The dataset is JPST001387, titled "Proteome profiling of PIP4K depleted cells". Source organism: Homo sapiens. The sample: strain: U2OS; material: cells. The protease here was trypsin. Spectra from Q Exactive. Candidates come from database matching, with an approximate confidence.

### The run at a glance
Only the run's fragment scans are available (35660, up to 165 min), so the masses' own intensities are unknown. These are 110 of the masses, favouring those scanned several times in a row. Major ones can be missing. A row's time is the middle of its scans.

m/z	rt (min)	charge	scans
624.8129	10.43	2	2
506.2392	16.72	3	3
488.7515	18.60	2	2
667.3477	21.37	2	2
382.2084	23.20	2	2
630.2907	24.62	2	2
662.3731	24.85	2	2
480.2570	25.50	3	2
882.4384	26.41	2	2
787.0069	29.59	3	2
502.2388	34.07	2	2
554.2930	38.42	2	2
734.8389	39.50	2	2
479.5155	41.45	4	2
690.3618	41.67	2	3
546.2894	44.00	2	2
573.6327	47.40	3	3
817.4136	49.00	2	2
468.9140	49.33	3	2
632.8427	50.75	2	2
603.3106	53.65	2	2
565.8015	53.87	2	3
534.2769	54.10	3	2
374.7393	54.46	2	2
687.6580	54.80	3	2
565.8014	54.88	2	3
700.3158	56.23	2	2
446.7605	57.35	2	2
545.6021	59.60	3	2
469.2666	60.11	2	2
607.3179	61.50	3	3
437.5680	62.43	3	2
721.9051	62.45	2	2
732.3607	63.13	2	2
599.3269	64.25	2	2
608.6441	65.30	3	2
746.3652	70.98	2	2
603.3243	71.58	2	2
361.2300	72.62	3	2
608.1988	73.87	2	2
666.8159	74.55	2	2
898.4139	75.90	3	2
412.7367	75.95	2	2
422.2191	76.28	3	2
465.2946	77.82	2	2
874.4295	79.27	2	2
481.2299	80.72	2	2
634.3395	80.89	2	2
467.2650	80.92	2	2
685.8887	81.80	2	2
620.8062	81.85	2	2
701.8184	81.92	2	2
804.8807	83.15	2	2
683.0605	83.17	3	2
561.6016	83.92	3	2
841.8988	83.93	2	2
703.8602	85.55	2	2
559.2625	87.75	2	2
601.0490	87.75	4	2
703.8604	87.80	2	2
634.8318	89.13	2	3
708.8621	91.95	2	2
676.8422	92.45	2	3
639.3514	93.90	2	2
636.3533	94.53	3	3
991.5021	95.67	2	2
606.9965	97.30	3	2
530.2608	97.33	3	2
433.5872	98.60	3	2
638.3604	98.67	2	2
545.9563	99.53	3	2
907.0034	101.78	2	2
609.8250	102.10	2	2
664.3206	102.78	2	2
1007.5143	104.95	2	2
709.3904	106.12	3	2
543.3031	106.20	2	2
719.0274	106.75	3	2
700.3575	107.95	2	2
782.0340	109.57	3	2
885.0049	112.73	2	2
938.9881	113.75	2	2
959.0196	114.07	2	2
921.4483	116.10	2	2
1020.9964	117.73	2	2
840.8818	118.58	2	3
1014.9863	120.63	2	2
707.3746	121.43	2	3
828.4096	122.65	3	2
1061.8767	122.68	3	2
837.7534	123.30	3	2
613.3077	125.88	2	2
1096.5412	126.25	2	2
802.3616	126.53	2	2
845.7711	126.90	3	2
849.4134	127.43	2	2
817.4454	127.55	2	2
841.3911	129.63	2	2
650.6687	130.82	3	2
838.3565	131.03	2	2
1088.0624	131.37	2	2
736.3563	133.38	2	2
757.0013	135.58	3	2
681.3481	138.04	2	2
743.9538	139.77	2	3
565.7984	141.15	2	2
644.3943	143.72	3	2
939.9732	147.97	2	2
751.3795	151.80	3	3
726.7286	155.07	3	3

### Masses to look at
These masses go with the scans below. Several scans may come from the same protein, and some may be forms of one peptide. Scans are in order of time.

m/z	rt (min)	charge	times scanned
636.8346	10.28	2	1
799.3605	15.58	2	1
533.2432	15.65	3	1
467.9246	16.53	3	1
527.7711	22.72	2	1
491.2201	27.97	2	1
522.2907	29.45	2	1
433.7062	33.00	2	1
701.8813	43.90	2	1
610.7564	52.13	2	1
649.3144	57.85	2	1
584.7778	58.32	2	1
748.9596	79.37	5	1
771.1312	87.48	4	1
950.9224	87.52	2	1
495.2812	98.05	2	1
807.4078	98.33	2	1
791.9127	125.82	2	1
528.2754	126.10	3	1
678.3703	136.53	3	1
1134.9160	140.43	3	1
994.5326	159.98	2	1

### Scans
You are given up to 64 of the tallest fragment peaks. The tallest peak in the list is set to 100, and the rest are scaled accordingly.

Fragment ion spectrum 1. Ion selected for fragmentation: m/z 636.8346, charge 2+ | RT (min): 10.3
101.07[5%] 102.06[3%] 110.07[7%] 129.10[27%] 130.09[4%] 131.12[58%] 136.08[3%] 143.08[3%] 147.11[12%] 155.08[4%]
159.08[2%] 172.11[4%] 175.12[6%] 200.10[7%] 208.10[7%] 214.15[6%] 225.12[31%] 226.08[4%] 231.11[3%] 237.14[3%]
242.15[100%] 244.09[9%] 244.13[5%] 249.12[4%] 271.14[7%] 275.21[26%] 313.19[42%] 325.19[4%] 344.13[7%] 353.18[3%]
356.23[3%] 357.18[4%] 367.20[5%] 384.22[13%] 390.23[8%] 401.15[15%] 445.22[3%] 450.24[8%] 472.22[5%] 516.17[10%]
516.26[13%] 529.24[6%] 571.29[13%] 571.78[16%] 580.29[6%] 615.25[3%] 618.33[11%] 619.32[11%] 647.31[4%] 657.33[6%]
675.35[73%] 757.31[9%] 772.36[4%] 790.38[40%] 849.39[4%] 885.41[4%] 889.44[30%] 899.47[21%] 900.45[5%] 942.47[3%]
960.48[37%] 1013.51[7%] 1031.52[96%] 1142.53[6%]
Call: LQAAVDGPMDKK
Confidence: high
Other possibilities: nothing close
Source protein: B-cell receptor-associated protein 31 (BCAP31, P51572)
Identified fragments: 147.11: y1 | 275.21: y2 | 390.23: y3 | 618.33: y5 | 675.35: y6 | 790.38: y7 | 889.44: y8 | 445.22: y8++ | 960.48: y9 | 1031.52: y10 | 516.26: y10++ | 580.29: y11++ | 242.15: b2 | 313.19: b3 | 384.22: b4 | 129.10: y1-H2O | 130.09: y1-NH3 | 657.33: y6-H2O | 772.36: y7-H2O | 942.47: y9-H2O | 1013.51: y10-H2O | 571.29: y11-H2O++ | 571.78: y11-NH3++ | 225.12: b2-NH3 | 367.20: b4-NH3 | 214.15: a2 | 356.23: a4 | 143.08: internal AA | 155.08: internal GP | 172.11: internal QA-CO | 200.10: internal QA | 244.13: internal DK | 271.14: internal QAA | 344.13: internal PMD | 357.18: internal AAVD | 401.15: internal DGPM | 472.22: internal PMDK | 101.07: Imm-Q

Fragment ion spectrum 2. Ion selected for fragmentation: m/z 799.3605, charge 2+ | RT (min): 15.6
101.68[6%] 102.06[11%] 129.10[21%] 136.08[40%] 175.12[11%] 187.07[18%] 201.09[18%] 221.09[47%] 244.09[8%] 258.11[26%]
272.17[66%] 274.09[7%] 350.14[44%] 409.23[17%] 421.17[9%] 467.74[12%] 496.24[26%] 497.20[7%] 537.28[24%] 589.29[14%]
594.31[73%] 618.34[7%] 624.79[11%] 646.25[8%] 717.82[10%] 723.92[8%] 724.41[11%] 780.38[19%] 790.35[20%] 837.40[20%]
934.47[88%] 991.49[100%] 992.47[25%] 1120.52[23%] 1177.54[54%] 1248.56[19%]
Call: YGEAGEGPGWGGAHPR
Confidence: high
Other possibilities: nothing close
Source protein: Valine--tRNA ligase (VARS1, P26640)
Identified fragments: 175.12: y1 | 272.17: y2 | 409.23: y3 | 537.28: y5 | 594.31: y6 | 780.38: y7 | 837.40: y8 | 934.47: y9 | 467.74: y9++ | 991.49: y10 | 496.24: y10++ | 1120.52: y11 | 1177.54: y12 | 589.29: y12++ | 1248.56: y13 | 624.79: y13++ | 717.82: y15++ | 221.09: b2 | 350.14: b3 | 421.17: b4 | 646.25: b7-H2O | 790.35: parent-H2O++ | 187.07: internal GE | 201.09: internal EA | 244.09: internal GEG | 258.11: internal GEA | 102.06: Imm-E | 136.08: Imm-Y

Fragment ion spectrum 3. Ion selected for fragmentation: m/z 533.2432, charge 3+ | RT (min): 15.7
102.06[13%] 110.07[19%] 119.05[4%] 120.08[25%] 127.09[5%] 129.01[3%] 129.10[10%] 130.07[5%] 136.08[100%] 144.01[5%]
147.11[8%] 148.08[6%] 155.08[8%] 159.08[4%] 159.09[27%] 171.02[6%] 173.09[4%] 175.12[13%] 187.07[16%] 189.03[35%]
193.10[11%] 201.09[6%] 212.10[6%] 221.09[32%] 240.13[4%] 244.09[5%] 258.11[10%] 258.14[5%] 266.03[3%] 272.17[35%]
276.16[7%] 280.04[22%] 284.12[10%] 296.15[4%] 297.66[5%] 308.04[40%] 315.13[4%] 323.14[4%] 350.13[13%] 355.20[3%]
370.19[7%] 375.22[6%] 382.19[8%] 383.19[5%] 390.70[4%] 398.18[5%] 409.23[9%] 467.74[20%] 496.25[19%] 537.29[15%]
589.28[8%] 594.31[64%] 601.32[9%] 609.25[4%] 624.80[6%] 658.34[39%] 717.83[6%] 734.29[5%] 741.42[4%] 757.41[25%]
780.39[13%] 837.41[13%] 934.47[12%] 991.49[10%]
Same neutral mass as scan 2, at another charge and at about the same time. Recurring here: scan 2's y8, y9, y9++, y10, y10++, y12++, y13++ and y15++.
Call: YGEAGEGPGWGGAHPR
Confidence: high
Other possibilities: nothing close
Source protein: Valine--tRNA ligase (VARS1, P26640)
Identified fragments: 175.12: y1 | 272.17: y2 | 409.23: y3 | 537.29: y5 | 594.31: y6 | 297.66: y6++ | 780.39: y7 | 390.70: y7++ | 837.41: y8 | 934.47: y9 | 467.74: y9++ | 991.49: y10 | 496.25: y10++ | 589.28: y12++ | 624.80: y13++ | 717.83: y15++ | 221.09: b2 | 350.13: b3 | 382.19: y7-NH3++ | 193.10: a2 | 127.09: internal GP-CO | 155.08: internal GP | 159.08: internal GE-CO | 173.09: internal EA-CO | 187.07: internal GE | 201.09: internal EA | 212.10: internal GPG | 258.11: internal GEA | 284.12: internal EGP | 315.13: internal GEAG | 323.14: internal GGAH | 398.18: internal GPGW | 102.06: Imm-E | 110.07: Imm-H | 136.08: Imm-Y | 159.09: Imm-W

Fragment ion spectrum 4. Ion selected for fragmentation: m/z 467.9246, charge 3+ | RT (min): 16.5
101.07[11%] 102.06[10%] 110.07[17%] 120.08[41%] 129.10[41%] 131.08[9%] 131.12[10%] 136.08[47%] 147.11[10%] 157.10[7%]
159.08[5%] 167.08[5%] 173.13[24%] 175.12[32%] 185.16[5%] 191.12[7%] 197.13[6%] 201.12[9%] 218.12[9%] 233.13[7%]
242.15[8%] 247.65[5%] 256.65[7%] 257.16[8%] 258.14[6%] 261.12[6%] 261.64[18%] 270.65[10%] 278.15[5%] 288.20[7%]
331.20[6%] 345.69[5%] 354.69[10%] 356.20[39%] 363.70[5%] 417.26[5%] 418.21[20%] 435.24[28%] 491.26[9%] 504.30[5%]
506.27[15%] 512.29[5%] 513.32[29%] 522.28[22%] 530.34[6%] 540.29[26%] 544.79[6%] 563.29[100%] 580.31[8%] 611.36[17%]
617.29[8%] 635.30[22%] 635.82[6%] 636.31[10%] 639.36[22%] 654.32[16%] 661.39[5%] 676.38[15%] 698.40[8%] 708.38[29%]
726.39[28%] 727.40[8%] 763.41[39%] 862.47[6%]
Call: RAQPSVSLGAPYR
Confidence: high
Other possibilities: nothing close
Source protein: RNA-binding protein 14 (RBM14, Q96PK6)
Identified fragments: 175.12: y1 | 435.24: y3 | 218.12: y3++ | 506.27: y4 | 563.29: y5 | 676.38: y6 | 763.41: y7 | 862.47: y8 | 356.20: b3 | 540.29: b5 | 270.65: b5++ | 639.36: b6 | 726.39: b7 | 363.70: b7++ | 418.21: y3-NH3 | 522.28: b5-H2O | 261.64: b5-H2O++ | 708.38: b7-H2O | 354.69: b7-H2O++ | 512.29: a5 | 611.36: a6 | 698.40: a7 | 173.13: internal SL-CO | 201.12: internal SL | 233.13: internal PY-CO | 242.15: internal LGA | 258.14: internal SLG | 261.12: internal PY | 101.07: Imm-Q | 136.08: Imm-Y

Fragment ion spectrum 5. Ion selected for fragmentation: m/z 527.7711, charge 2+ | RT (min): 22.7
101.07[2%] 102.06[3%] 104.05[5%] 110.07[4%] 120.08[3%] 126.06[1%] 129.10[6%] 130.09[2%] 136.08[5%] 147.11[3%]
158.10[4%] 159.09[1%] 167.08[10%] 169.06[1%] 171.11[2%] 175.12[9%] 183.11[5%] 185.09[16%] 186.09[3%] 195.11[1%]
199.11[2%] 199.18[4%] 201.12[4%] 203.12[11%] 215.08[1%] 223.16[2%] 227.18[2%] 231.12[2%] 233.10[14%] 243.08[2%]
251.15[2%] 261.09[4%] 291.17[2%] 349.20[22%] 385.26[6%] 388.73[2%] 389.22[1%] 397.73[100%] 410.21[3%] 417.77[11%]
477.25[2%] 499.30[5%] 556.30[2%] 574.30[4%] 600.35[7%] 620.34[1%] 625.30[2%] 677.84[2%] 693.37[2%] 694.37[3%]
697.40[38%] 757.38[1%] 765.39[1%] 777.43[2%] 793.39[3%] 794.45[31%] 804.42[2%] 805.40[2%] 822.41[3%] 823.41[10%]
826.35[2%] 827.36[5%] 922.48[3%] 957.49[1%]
Call: EMPPTNPIR
Confidence: high
Other possibilities: nothing close
Source protein: 14-3-3 protein sigma (SFN, P31947)
Identified fragments: 175.12: y1 | 385.26: y3 | 499.30: y4 | 600.35: y5 | 697.40: y6 | 349.20: y6++ | 794.45: y7 | 397.73: y7++ | 261.09: b2 | 777.43: y7-NH3 | 388.73: y7-H2O++ | 389.22: y7-NH3++ | 243.08: b2-H2O | 102.06: a1 | 233.10: a2 | 171.11: internal PT-CO | 195.11: internal PP | 199.11: internal PT | 410.21: internal PPTN | 620.34: internal PPTNPI | 104.05: Imm-M

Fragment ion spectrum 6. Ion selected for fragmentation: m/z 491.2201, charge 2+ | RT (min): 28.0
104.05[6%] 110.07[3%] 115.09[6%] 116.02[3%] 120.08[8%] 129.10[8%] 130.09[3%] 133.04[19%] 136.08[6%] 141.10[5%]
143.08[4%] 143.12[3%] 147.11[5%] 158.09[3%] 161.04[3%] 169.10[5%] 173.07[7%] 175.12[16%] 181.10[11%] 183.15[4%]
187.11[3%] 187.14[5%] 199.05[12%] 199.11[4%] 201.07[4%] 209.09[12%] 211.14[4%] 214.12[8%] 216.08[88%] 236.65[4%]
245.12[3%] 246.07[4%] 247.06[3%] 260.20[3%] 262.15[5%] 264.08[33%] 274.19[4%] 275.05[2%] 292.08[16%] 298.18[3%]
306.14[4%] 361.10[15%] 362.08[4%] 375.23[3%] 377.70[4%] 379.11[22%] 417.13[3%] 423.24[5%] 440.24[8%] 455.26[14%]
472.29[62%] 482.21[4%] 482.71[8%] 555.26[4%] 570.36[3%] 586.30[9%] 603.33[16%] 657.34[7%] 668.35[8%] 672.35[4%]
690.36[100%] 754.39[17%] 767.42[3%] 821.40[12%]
Call: C(cam)MSELWR
Confidence: fairly high
Other possibilities: nothing close
Source protein: BAR/IMD domain-containing adapter protein 2-like 2 (BAIAP2L2, Q6UXY1)
Identified fragments: 175.12: y1 | 603.33: y4 | 690.36: y5 | 821.40: y6 | 292.08: b2 | 379.11: b3 | 158.09: y1-NH3 | 586.30: y4-NH3 | 672.35: y5-H2O | 361.10: b3-H2O | 133.04: a1 | 264.08: a2 | 482.21: parent-H2O++ | 482.71: parent-NH3++ | 104.05: Imm-M

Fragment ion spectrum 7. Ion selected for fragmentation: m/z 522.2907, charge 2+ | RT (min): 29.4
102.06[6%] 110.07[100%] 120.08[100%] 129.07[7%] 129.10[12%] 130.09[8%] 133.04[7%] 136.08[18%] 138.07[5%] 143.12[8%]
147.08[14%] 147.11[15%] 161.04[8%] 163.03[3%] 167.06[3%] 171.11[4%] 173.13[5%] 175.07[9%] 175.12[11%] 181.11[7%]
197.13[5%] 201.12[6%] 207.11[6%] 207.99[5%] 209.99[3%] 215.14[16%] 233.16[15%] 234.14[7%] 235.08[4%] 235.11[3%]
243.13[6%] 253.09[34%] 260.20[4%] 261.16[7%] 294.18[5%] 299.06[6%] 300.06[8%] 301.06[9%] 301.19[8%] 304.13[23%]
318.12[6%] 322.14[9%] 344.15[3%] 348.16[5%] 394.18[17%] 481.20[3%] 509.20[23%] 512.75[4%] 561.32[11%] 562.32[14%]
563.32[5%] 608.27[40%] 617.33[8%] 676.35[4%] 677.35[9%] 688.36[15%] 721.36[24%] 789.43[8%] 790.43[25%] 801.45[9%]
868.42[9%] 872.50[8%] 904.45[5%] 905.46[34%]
Call: ELLADQNLK
Confidence: fairly high
Other possibilities: nothing close
Source protein: Ribosomal RNA processing protein 1 homolog B (RRP1B, Q14684)
Identified fragments: 147.11: y1 | 260.20: y2 | 617.33: y5 | 688.36: y6 | 801.45: y7 | 243.13: b2 | 129.10: y1-H2O | 130.09: y1-NH3 | 102.06: a1 | 215.14: a2
Likely co-fragmented peptide: HDLDLIC(cam)R (2+, m/z 521.26): 175.12: y1 | 253.09: b2 | 481.20: b4 | 561.32: y4 | 789.43: y6 | 904.45: y7

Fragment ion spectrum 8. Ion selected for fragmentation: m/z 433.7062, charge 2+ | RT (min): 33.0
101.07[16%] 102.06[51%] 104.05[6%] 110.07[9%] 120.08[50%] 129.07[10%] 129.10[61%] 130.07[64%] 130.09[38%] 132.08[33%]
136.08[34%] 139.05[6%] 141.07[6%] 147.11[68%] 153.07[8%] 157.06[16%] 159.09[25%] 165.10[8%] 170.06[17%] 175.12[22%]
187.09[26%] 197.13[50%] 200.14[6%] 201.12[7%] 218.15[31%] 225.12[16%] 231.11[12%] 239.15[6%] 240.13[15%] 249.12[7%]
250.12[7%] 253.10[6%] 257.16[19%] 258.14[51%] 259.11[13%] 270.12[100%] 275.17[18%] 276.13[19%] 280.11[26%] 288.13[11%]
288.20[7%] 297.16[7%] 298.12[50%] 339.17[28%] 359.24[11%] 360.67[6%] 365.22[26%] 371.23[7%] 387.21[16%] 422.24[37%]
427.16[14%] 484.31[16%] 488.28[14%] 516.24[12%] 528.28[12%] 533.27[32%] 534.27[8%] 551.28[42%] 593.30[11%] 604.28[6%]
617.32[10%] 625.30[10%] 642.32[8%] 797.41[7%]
Call: WEDAFAK
Confidence: high
Other possibilities: nothing close
Source protein: Protein strawberry notch homolog 2 (SBNO2, Q9Y2G9)
Identified fragments: 147.11: y1 | 218.15: y2 | 365.22: y3 | 551.28: y5 | 129.10: y1-H2O | 130.09: y1-NH3 | 200.14: y2-H2O | 201.12: y2-NH3 | 533.27: y5-H2O | 298.12: b2-H2O | 288.13: a2 | 102.06: Imm-E | 120.08: Imm-F | 159.09: Imm-W

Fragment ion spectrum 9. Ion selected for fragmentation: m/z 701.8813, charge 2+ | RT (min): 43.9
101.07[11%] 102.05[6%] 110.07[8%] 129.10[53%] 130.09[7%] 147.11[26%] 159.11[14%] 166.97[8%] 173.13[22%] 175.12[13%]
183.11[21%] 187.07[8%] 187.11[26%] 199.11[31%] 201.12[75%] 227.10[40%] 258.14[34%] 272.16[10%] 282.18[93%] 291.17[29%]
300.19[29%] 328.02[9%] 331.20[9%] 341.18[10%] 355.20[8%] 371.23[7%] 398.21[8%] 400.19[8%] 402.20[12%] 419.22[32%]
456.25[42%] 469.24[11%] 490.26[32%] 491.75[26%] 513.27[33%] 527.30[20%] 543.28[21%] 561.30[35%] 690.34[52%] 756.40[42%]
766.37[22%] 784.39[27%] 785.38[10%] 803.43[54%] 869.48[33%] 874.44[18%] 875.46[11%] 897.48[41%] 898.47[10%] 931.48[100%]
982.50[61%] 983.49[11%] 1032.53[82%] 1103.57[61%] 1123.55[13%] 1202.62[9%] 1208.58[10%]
Call: ISVATGALEAAQGSK
Confidence: high
Other possibilities: nothing close
Source protein: Host cell factor 1 (HCFC1, P51610)
Identified fragments: 147.11: y1 | 291.17: y3 | 419.22: y4 | 490.26: y5 | 561.30: y6 | 690.34: y7 | 803.43: y8 | 931.48: y10 | 1032.53: y11 | 1103.57: y12 | 1202.62: y13 | 201.12: b2 | 300.19: b3 | 371.23: b4 | 129.10: y1-H2O | 130.09: y1-NH3 | 402.20: y4-NH3 | 183.11: b2-H2O | 282.18: b3-H2O | 173.13: a2 | 159.11: internal SV-CO | 187.11: internal SV | 258.14: internal SVA | 272.16: internal VAT | 101.07: Imm-Q | 102.05: Imm-E

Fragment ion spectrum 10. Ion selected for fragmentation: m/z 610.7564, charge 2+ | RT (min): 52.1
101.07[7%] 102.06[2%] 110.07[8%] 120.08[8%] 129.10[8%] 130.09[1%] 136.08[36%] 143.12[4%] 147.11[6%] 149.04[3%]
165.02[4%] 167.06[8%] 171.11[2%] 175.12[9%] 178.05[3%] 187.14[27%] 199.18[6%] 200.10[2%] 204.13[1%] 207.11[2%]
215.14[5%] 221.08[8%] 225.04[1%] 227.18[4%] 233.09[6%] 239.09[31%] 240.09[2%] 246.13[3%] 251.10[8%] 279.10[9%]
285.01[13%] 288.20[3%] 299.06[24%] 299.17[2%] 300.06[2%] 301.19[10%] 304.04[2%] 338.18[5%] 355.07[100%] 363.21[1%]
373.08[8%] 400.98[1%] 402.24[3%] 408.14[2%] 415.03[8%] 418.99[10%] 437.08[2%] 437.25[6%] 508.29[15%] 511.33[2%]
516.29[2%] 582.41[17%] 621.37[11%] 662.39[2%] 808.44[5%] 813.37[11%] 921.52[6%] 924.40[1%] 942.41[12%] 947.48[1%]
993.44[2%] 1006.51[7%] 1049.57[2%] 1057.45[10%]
Call: YDEC(cam)C(cam)KAFK
Confidence: high
Other possibilities: nothing close
Source protein: Zinc finger protein 257 (ZNF257, Q9Y2Q1)
Identified fragments: 147.11: y1 | 813.37: y6 | 942.41: y7 | 1057.45: y8 | 279.10: b2 | 408.14: b3 | 129.10: y1-H2O | 130.09: y1-NH3 | 924.40: y7-H2O | 251.10: a2 | 102.06: Imm-E | 120.08: Imm-F | 136.08: Imm-Y

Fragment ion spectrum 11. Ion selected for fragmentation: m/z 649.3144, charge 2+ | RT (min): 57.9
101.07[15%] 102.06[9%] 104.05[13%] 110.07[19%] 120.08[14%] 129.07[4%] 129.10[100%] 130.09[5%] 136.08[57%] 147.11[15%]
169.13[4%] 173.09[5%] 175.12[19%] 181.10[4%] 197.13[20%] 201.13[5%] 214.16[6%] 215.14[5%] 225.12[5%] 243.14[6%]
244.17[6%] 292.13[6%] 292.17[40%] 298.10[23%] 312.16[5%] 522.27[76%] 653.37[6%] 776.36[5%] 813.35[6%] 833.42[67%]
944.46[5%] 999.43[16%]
Call: unassigned

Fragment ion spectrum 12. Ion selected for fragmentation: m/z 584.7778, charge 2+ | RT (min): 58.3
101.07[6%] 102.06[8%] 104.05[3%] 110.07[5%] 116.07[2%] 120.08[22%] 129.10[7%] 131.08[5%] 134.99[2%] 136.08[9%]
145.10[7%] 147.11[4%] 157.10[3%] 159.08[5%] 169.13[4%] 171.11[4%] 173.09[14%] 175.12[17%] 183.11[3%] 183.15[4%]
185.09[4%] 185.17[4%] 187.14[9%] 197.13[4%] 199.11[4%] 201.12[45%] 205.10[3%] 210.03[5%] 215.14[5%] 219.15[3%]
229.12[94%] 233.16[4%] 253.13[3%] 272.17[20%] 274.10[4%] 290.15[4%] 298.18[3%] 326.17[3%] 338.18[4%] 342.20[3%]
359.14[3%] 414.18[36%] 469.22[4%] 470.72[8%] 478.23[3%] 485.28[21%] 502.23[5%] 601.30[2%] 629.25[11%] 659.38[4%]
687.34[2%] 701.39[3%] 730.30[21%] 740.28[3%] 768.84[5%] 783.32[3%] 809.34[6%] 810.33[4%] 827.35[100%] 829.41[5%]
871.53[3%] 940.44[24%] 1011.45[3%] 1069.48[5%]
Call: VELPTC(cam)MYR
Confidence: high
Other possibilities: nothing close
Source protein: Aminoacyl tRNA synthase complex-interacting multifunctional protein 2 (AIMP2, Q13155)
Identified fragments: 175.12: y1 | 338.18: y2 | 469.22: y3 | 629.25: y4 | 730.30: y5 | 827.35: y6 | 414.18: y6++ | 940.44: y7 | 470.72: y7++ | 1069.48: y8 | 229.12: b2 | 342.20: b3 | 809.34: y6-H2O | 810.33: y6-NH3 | 201.12: a2 | 171.11: internal PT-CO | 199.11: internal PT | 359.14: internal PTC(cam) | 102.06: Imm-E | 104.05: Imm-M | 136.08: Imm-Y

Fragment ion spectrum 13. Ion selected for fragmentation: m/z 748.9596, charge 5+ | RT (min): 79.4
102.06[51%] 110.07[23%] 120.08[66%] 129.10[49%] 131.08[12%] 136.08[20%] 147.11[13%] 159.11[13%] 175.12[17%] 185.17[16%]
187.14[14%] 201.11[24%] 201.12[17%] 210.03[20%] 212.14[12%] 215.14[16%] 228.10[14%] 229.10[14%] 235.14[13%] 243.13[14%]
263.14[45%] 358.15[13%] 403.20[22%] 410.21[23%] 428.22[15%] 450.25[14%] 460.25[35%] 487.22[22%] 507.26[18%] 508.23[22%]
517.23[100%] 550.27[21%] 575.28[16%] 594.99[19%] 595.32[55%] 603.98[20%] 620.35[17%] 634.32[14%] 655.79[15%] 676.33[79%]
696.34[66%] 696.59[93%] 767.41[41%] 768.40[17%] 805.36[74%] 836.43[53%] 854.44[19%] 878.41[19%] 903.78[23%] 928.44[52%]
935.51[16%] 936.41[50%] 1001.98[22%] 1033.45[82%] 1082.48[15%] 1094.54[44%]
Call: VNVHGIFSVSSASLVEVHKSEENEEPMETDQNAK
Confidence: fairly high
Other possibilities: nothing close
Source protein: Heat shock 70 kDa protein 4 (HSPA4, P34932)
Identified fragments: 147.11: y1 | 460.25: y4 | 575.28: y5 | 676.33: y6 | 805.36: y7 | 936.41: y8 | 1033.45: y9 | 517.23: y9++ | 450.25: b4 | 507.26: b5 | 620.35: b6 | 767.41: b7 | 854.44: b8 | 129.10: y1-H2O | 201.12: y2-NH3 | 508.23: y9-H2O++ | 836.43: b8-H2O | 935.51: b9-H2O | 634.32: b13-H2O++ | 201.11: internal PM-CO | 229.10: internal PM | 102.06: Imm-E | 110.07: Imm-H | 120.08: Imm-F

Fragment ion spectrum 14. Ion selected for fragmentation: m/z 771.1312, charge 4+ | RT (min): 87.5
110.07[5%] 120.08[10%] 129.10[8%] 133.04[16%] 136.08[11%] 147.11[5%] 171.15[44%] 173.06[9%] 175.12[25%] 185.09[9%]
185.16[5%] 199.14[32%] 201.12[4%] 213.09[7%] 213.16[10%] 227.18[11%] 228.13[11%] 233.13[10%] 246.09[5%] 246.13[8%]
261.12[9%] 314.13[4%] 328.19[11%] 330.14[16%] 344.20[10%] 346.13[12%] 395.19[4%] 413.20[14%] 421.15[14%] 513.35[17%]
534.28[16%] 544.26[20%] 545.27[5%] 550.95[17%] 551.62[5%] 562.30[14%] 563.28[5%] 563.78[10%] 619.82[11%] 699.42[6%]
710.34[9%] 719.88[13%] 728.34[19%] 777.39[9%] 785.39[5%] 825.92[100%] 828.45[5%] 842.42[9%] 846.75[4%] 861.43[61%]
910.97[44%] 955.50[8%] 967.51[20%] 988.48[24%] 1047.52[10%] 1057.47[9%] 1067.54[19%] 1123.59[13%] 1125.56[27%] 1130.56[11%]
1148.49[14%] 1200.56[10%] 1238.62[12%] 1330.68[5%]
Call: VVETDPSPYC(cam)IVAPDTVIHC(cam)EGEPIKR
Confidence: high
Other possibilities: nothing close
Source protein: Transitional endoplasmic reticulum ATPase (VCP, P55072)
Identified fragments: 175.12: y1 | 513.35: y4 | 699.42: y6 | 828.45: y7 | 1125.56: y9 | 563.28: y9++ | 1238.62: y10 | 619.82: y10++ | 719.88: y12++ | 777.39: y13++ | 825.92: y14++ | 550.95: y14+++ | 861.43: y15++ | 910.97: y16++ | 967.51: y17++ | 785.39: y20+++ | 846.75: y22+++ | 199.14: b2 | 328.19: b3 | 544.26: b5 | 728.34: b7 | 988.48: b9 | 1148.49: b10 | 1047.52: b19++ | 710.34: b7-H2O | 171.15: a2 | 185.09: internal PS | 185.16: internal IV-CO | 201.12: internal TV | 213.09: internal DP | 213.16: internal IV | 233.13: internal PY-CO | 261.12: internal PY | 314.13: internal TDP | 346.13: internal ETD | 413.20: internal PDTV | 421.15: internal PYC(cam) | 110.07: Imm-H | 133.04: Imm-C(cam) | 136.08: Imm-Y

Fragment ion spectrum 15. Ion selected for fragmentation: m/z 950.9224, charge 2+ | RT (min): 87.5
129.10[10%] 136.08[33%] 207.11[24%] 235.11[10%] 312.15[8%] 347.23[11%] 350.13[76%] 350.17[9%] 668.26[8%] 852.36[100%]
Call: unknown

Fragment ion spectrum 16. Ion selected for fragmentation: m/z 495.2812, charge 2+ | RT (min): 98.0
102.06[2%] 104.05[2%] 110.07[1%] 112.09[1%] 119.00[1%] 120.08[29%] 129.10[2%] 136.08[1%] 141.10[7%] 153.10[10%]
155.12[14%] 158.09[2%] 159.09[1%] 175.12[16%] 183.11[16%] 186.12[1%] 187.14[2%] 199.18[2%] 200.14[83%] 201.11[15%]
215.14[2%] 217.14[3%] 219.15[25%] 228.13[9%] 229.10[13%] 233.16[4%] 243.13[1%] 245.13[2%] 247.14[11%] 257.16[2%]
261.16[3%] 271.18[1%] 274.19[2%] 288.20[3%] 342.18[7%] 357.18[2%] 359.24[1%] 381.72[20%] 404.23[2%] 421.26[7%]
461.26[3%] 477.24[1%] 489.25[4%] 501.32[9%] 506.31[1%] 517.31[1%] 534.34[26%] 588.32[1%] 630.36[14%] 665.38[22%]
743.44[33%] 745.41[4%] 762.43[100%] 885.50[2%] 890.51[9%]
Call: NIPMLFVR
Confidence: high
Other possibilities: nothing close
Source protein: U6 snRNA-associated Sm-like protein LSm3 (LSM3, P62310)
Identified fragments: 175.12: y1 | 274.19: y2 | 421.26: y3 | 534.34: y4 | 665.38: y5 | 762.43: y6 | 381.72: y6++ | 228.13: b2 | 158.09: y1-NH3 | 257.16: y2-NH3 | 404.23: y3-NH3 | 517.31: y4-NH3 | 745.41: y6-NH3 | 200.14: a2 | 201.11: internal PM-CO | 217.14: internal ML-CO | 229.10: internal PM | 233.16: internal LF-CO | 245.13: internal ML | 261.16: internal LF | 342.18: internal IPM | 489.25: internal PMLF | 588.32: internal PMLFV | 104.05: Imm-M | 112.09: Imm-R-NH3 | 120.08: Imm-F
Likely co-fragmented peptide: VFLENVIR (2+, m/z 495.29): 247.14: b2 | 288.20: y2 | 501.32: y4 | 630.36: y5 | 743.44: y6 | 890.51: y7

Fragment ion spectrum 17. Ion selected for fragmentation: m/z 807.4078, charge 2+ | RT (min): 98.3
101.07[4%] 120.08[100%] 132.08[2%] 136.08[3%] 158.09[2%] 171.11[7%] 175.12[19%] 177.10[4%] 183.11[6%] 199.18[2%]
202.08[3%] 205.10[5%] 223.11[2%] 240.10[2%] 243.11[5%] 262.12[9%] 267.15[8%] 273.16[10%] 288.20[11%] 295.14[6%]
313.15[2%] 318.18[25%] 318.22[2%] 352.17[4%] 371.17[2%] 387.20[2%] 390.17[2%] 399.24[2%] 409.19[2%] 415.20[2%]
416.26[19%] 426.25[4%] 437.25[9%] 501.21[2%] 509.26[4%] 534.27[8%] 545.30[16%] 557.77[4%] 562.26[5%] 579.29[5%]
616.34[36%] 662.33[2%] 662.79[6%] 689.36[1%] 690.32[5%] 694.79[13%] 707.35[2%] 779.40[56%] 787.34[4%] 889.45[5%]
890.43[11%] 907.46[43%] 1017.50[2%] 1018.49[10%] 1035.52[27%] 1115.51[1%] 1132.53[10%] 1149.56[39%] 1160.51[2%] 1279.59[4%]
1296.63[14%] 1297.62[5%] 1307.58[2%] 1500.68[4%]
Call: IGFFNQQYAEQLR
Confidence: high
Other possibilities: nothing close
Source protein: ATP-binding cassette sub-family F member 1 (ABCF1, Q8NE71)
Identified fragments: 175.12: y1 | 288.20: y2 | 416.26: y3 | 545.30: y4 | 616.34: y5 | 779.40: y6 | 907.46: y7 | 1035.52: y8 | 1149.56: y9 | 1296.63: y10 | 171.11: b2 | 318.18: b3 | 579.29: b5 | 707.35: b6 | 158.09: y1-NH3 | 399.24: y3-NH3 | 889.45: y7-H2O | 890.43: y7-NH3 | 1017.50: y8-H2O | 1018.49: y8-NH3 | 509.26: y8-H2O++ | 1132.53: y9-NH3 | 562.26: b5-NH3 | 690.32: b6-NH3 | 177.10: internal GF-CO | 205.10: internal GF | 243.11: internal NQ | 262.12: internal FN | 267.15: internal FF-CO | 295.14: internal FF | 352.17: internal GFF | 371.17: internal NQQ | 390.17: internal FNQ | 409.19: internal FFN | 101.07: Imm-Q | 120.08: Imm-F | 136.08: Imm-Y

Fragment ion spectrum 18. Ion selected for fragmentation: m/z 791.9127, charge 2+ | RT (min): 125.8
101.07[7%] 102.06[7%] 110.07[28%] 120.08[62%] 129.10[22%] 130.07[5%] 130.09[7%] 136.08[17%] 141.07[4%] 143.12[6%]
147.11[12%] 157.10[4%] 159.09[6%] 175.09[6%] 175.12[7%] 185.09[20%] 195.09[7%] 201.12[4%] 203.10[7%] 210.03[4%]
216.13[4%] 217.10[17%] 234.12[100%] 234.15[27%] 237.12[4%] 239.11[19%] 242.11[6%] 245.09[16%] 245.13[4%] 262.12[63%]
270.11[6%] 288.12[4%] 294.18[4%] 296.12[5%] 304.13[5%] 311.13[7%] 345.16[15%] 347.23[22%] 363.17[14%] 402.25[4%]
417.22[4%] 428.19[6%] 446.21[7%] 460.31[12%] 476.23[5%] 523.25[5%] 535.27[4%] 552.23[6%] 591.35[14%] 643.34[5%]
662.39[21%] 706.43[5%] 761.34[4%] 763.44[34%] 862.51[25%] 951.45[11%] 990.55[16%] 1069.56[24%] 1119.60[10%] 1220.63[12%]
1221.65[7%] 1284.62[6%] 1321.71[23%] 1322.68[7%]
Call: NFTTEQVTAMLLSK
Confidence: high
Other possibilities: nothing close
Source protein: Heat shock 70 kDa protein 4 (HSPA4, P34932)
Identified fragments: 147.11: y1 | 234.15: y2 | 347.23: y3 | 460.31: y4 | 591.35: y5 | 662.39: y6 | 763.44: y7 | 862.51: y8 | 990.55: y9 | 1119.60: y10 | 1321.71: y12 | 262.12: b2 | 363.17: b3 | 129.10: y1-H2O | 130.09: y1-NH3 | 216.13: y2-H2O | 245.09: b2-NH3 | 345.16: b3-H2O | 446.21: b4-H2O | 234.12: a2 | 185.09: internal TT-H2O | 201.12: internal VT | 203.10: internal TT | 245.13: internal ML | 304.13: internal TAM | 417.22: internal TAML | 101.07: Imm-Q | 102.06: Imm-E | 120.08: Imm-F

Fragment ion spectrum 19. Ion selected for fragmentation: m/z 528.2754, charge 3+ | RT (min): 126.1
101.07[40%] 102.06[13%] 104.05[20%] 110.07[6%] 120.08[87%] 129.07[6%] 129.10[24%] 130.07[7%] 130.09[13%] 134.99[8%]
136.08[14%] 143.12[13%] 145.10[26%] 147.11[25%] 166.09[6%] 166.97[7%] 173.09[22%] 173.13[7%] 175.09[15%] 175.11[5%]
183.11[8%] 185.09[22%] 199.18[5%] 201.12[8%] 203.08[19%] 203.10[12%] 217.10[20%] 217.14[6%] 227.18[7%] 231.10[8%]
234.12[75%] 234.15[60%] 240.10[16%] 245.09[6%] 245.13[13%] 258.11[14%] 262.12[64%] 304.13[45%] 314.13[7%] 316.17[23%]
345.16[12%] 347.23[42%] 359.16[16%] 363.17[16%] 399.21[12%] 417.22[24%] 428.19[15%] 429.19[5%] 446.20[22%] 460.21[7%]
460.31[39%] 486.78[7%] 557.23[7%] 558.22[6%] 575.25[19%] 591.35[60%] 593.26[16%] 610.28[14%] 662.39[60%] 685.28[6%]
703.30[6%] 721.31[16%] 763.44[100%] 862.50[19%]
The same neutral mass as scan 18, in a different charge state and at about the same time. Shared peaks include scan 18's y1, y2, y3, y4, y5, y6, y7 and y8.
Call: NFTTEQVTAMLLSK
Confidence: high
Other possibilities: nothing close
Source protein: Heat shock 70 kDa protein 4 (HSPA4, P34932)
Identified fragments: 147.11: y1 | 234.15: y2 | 347.23: y3 | 460.31: y4 | 591.35: y5 | 662.39: y6 | 763.44: y7 | 862.50: y8 | 262.12: b2 | 363.17: b3 | 593.26: b5 | 721.31: b6 | 129.10: y1-H2O | 130.09: y1-NH3 | 486.78: y9-H2O++ | 245.09: b2-NH3 | 345.16: b3-H2O | 446.20: b4-H2O | 575.25: b5-H2O | 703.30: b6-H2O | 234.12: a2 | 145.10: internal TA-CO | 173.09: internal TA | 173.13: internal VT-CO | 175.09: internal AM-CO | 175.11: internal TT-CO | 183.11: internal VT-H2O | 185.09: internal TT-H2O | 199.18: internal LL-CO | 201.12: internal VT | 203.08: internal AM | 203.10: internal TT | 217.14: internal ML-CO | 227.18: internal LL | 231.10: internal TE | 240.10: internal EQ-H2O | 245.13: internal ML | 258.11: internal EQ | 304.13: internal TAM | 316.17: internal AML | 359.16: internal TEQ | 417.22: internal TAML | 101.07: Imm-Q | 102.06: Imm-E | 104.05: Imm-M | 120.08: Imm-F

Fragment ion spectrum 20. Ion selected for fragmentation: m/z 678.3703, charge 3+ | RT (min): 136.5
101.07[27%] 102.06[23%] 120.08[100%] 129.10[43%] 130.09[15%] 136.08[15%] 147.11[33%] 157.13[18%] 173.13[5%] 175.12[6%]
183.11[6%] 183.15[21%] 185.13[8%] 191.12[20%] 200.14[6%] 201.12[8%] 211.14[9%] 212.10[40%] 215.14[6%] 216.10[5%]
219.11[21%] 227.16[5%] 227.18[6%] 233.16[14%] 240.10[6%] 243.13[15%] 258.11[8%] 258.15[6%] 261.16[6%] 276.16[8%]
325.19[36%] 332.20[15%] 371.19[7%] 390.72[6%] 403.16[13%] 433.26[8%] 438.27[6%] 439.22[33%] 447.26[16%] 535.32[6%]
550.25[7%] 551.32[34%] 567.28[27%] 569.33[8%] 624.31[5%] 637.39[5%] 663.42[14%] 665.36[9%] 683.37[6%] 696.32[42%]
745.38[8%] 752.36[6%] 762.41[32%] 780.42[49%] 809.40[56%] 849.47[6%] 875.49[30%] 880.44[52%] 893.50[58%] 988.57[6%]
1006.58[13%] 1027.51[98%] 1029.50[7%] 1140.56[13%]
Call: ETKPIPNLIFAIEQYEK
Confidence: high
Other possibilities: nothing close
Source protein: Fanconi anemia group I protein (FANCI, Q9NVI1)
Identified fragments: 147.11: y1 | 276.16: y2 | 439.22: y3 | 567.28: y4 | 696.32: y5 | 809.40: y6 | 880.44: y7 | 1027.51: y8 | 569.33: b5 | 780.42: b7 | 390.72: b7++ | 893.50: b8 | 447.26: b8++ | 1006.58: b9 | 129.10: y1-H2O | 130.09: y1-NH3 | 258.15: y2-H2O | 550.25: y4-NH3 | 551.32: b5-H2O | 325.19: b6-NH3++ | 762.41: b7-H2O | 875.49: b8-H2O | 988.57: b9-H2O | 102.06: a1 | 157.13: internal AI-CO | 183.15: internal PI-CO | 185.13: internal AI | 191.12: internal FA-CO | 211.14: internal PI | 212.10: internal PN | 215.14: internal IE-CO | 219.11: internal FA | 227.18: internal LI | 233.16: internal IF-CO | 240.10: internal EQ-H2O | 243.13: internal IE | 258.11: internal EQ | 261.16: internal IF | 332.20: internal IFA | 371.19: internal IEQ | 535.32: internal PIPNL | 101.07: Imm-Q | 120.08: Imm-F | 136.08: Imm-Y

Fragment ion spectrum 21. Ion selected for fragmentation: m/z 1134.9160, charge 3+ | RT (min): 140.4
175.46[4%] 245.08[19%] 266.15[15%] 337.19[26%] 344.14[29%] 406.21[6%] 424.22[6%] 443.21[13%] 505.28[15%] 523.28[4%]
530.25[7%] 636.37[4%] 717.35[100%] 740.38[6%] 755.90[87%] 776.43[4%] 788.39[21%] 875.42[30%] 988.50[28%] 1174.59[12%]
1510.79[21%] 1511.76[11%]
Call: DEVVSPLPSALQGPSGSLSAPPAASVISAPPSSSSR
Confidence: fairly high
Other possibilities: nothing close
Source protein: 7SK snRNA methylphosphate capping enzyme (MEPCE, Q7L2J0)
Identified fragments: 717.35: y7 | 788.39: y8 | 875.42: y9 | 988.50: y10 | 1174.59: y12 | 1510.79: y16 | 755.90: y16++ | 245.08: b2 | 344.14: b3 | 443.21: b4 | 530.25: b5 | 740.38: b7 | 266.15: internal APP | 337.19: internal APPA | 424.22: internal PPAAS

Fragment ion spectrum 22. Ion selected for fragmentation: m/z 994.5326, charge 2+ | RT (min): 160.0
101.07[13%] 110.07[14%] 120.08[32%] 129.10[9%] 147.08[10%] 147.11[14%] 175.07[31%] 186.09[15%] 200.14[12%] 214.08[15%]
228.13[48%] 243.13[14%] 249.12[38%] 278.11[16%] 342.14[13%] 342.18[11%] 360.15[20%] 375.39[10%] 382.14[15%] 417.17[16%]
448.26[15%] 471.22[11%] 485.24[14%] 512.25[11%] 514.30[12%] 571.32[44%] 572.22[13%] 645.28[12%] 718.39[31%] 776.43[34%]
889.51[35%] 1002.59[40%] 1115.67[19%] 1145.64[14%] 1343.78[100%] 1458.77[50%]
Call: SSGQGIDPMLLLTNLGMIK
Confidence: high
Other possibilities: nothing close
Source protein: Pannexin-1 (PANX1, Q96RD7)
Identified fragments: 147.11: y1 | 448.26: y4 | 776.43: y7 | 889.51: y8 | 1002.59: y9 | 1115.67: y10 | 1343.78: y12 | 175.07: b2 | 360.15: b4 | 417.17: b5 | 645.28: b7 | 129.10: y1-H2O | 214.08: b3-H2O | 342.14: b4-H2O | 512.25: b6-H2O | 147.08: a2 | 186.09: internal GQ | 200.14: internal NL-CO | 228.13: internal NL | 342.18: internal PML | 101.07: Imm-Q

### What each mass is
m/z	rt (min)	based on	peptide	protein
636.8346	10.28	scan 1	LQAAVDGPMDKK	BCAP31
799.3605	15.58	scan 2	YGEAGEGPGWGGAHPR	VARS1
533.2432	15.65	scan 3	YGEAGEGPGWGGAHPR	VARS1
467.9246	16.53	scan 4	RAQPSVSLGAPYR	RBM14
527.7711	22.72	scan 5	EMPPTNPIR	SFN
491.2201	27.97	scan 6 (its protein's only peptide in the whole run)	C(cam)MSELWR	BAIAP2L2 (rests on one peptide)
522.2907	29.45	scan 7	ELLADQNLK	RRP1B
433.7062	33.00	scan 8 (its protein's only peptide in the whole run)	WEDAFAK	SBNO2 (rests on one peptide)
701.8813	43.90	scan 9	ISVATGALEAAQGSK	HCFC1
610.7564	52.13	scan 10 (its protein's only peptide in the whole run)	YDEC(cam)C(cam)KAFK	ZNF257 (rests on one peptide)
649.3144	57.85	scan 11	no label	-
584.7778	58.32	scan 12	VELPTC(cam)MYR	AIMP2
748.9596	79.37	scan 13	VNVHGIFSVSSASLVEVHKSEENEEPMETDQNAK	HSPA4
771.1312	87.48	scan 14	VVETDPSPYC(cam)IVAPDTVIHC(cam)EGEPIKR	VCP
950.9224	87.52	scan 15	no label	-
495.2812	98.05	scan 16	NIPMLFVR	LSM3
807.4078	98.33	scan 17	IGFFNQQYAEQLR	ABCF1
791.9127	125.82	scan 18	NFTTEQVTAMLLSK	HSPA4
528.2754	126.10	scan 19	NFTTEQVTAMLLSK	HSPA4
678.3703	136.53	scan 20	ETKPIPNLIFAIEQYEK	FANCI
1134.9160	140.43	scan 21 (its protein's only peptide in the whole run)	DEVVSPLPSALQGPSGSLSAPPAASVISAPPSSSSR	MEPCE (rests on one peptide)
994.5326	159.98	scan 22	SSGQGIDPMLLLTNLGMIK	PANX1

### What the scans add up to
- Scans 13, 18 and 19: 2 peptides of Heat shock 70 kDa protein 4 (HSPA4, P34932). These scans cover residues 111-124 and 484-517 of its 840 residues.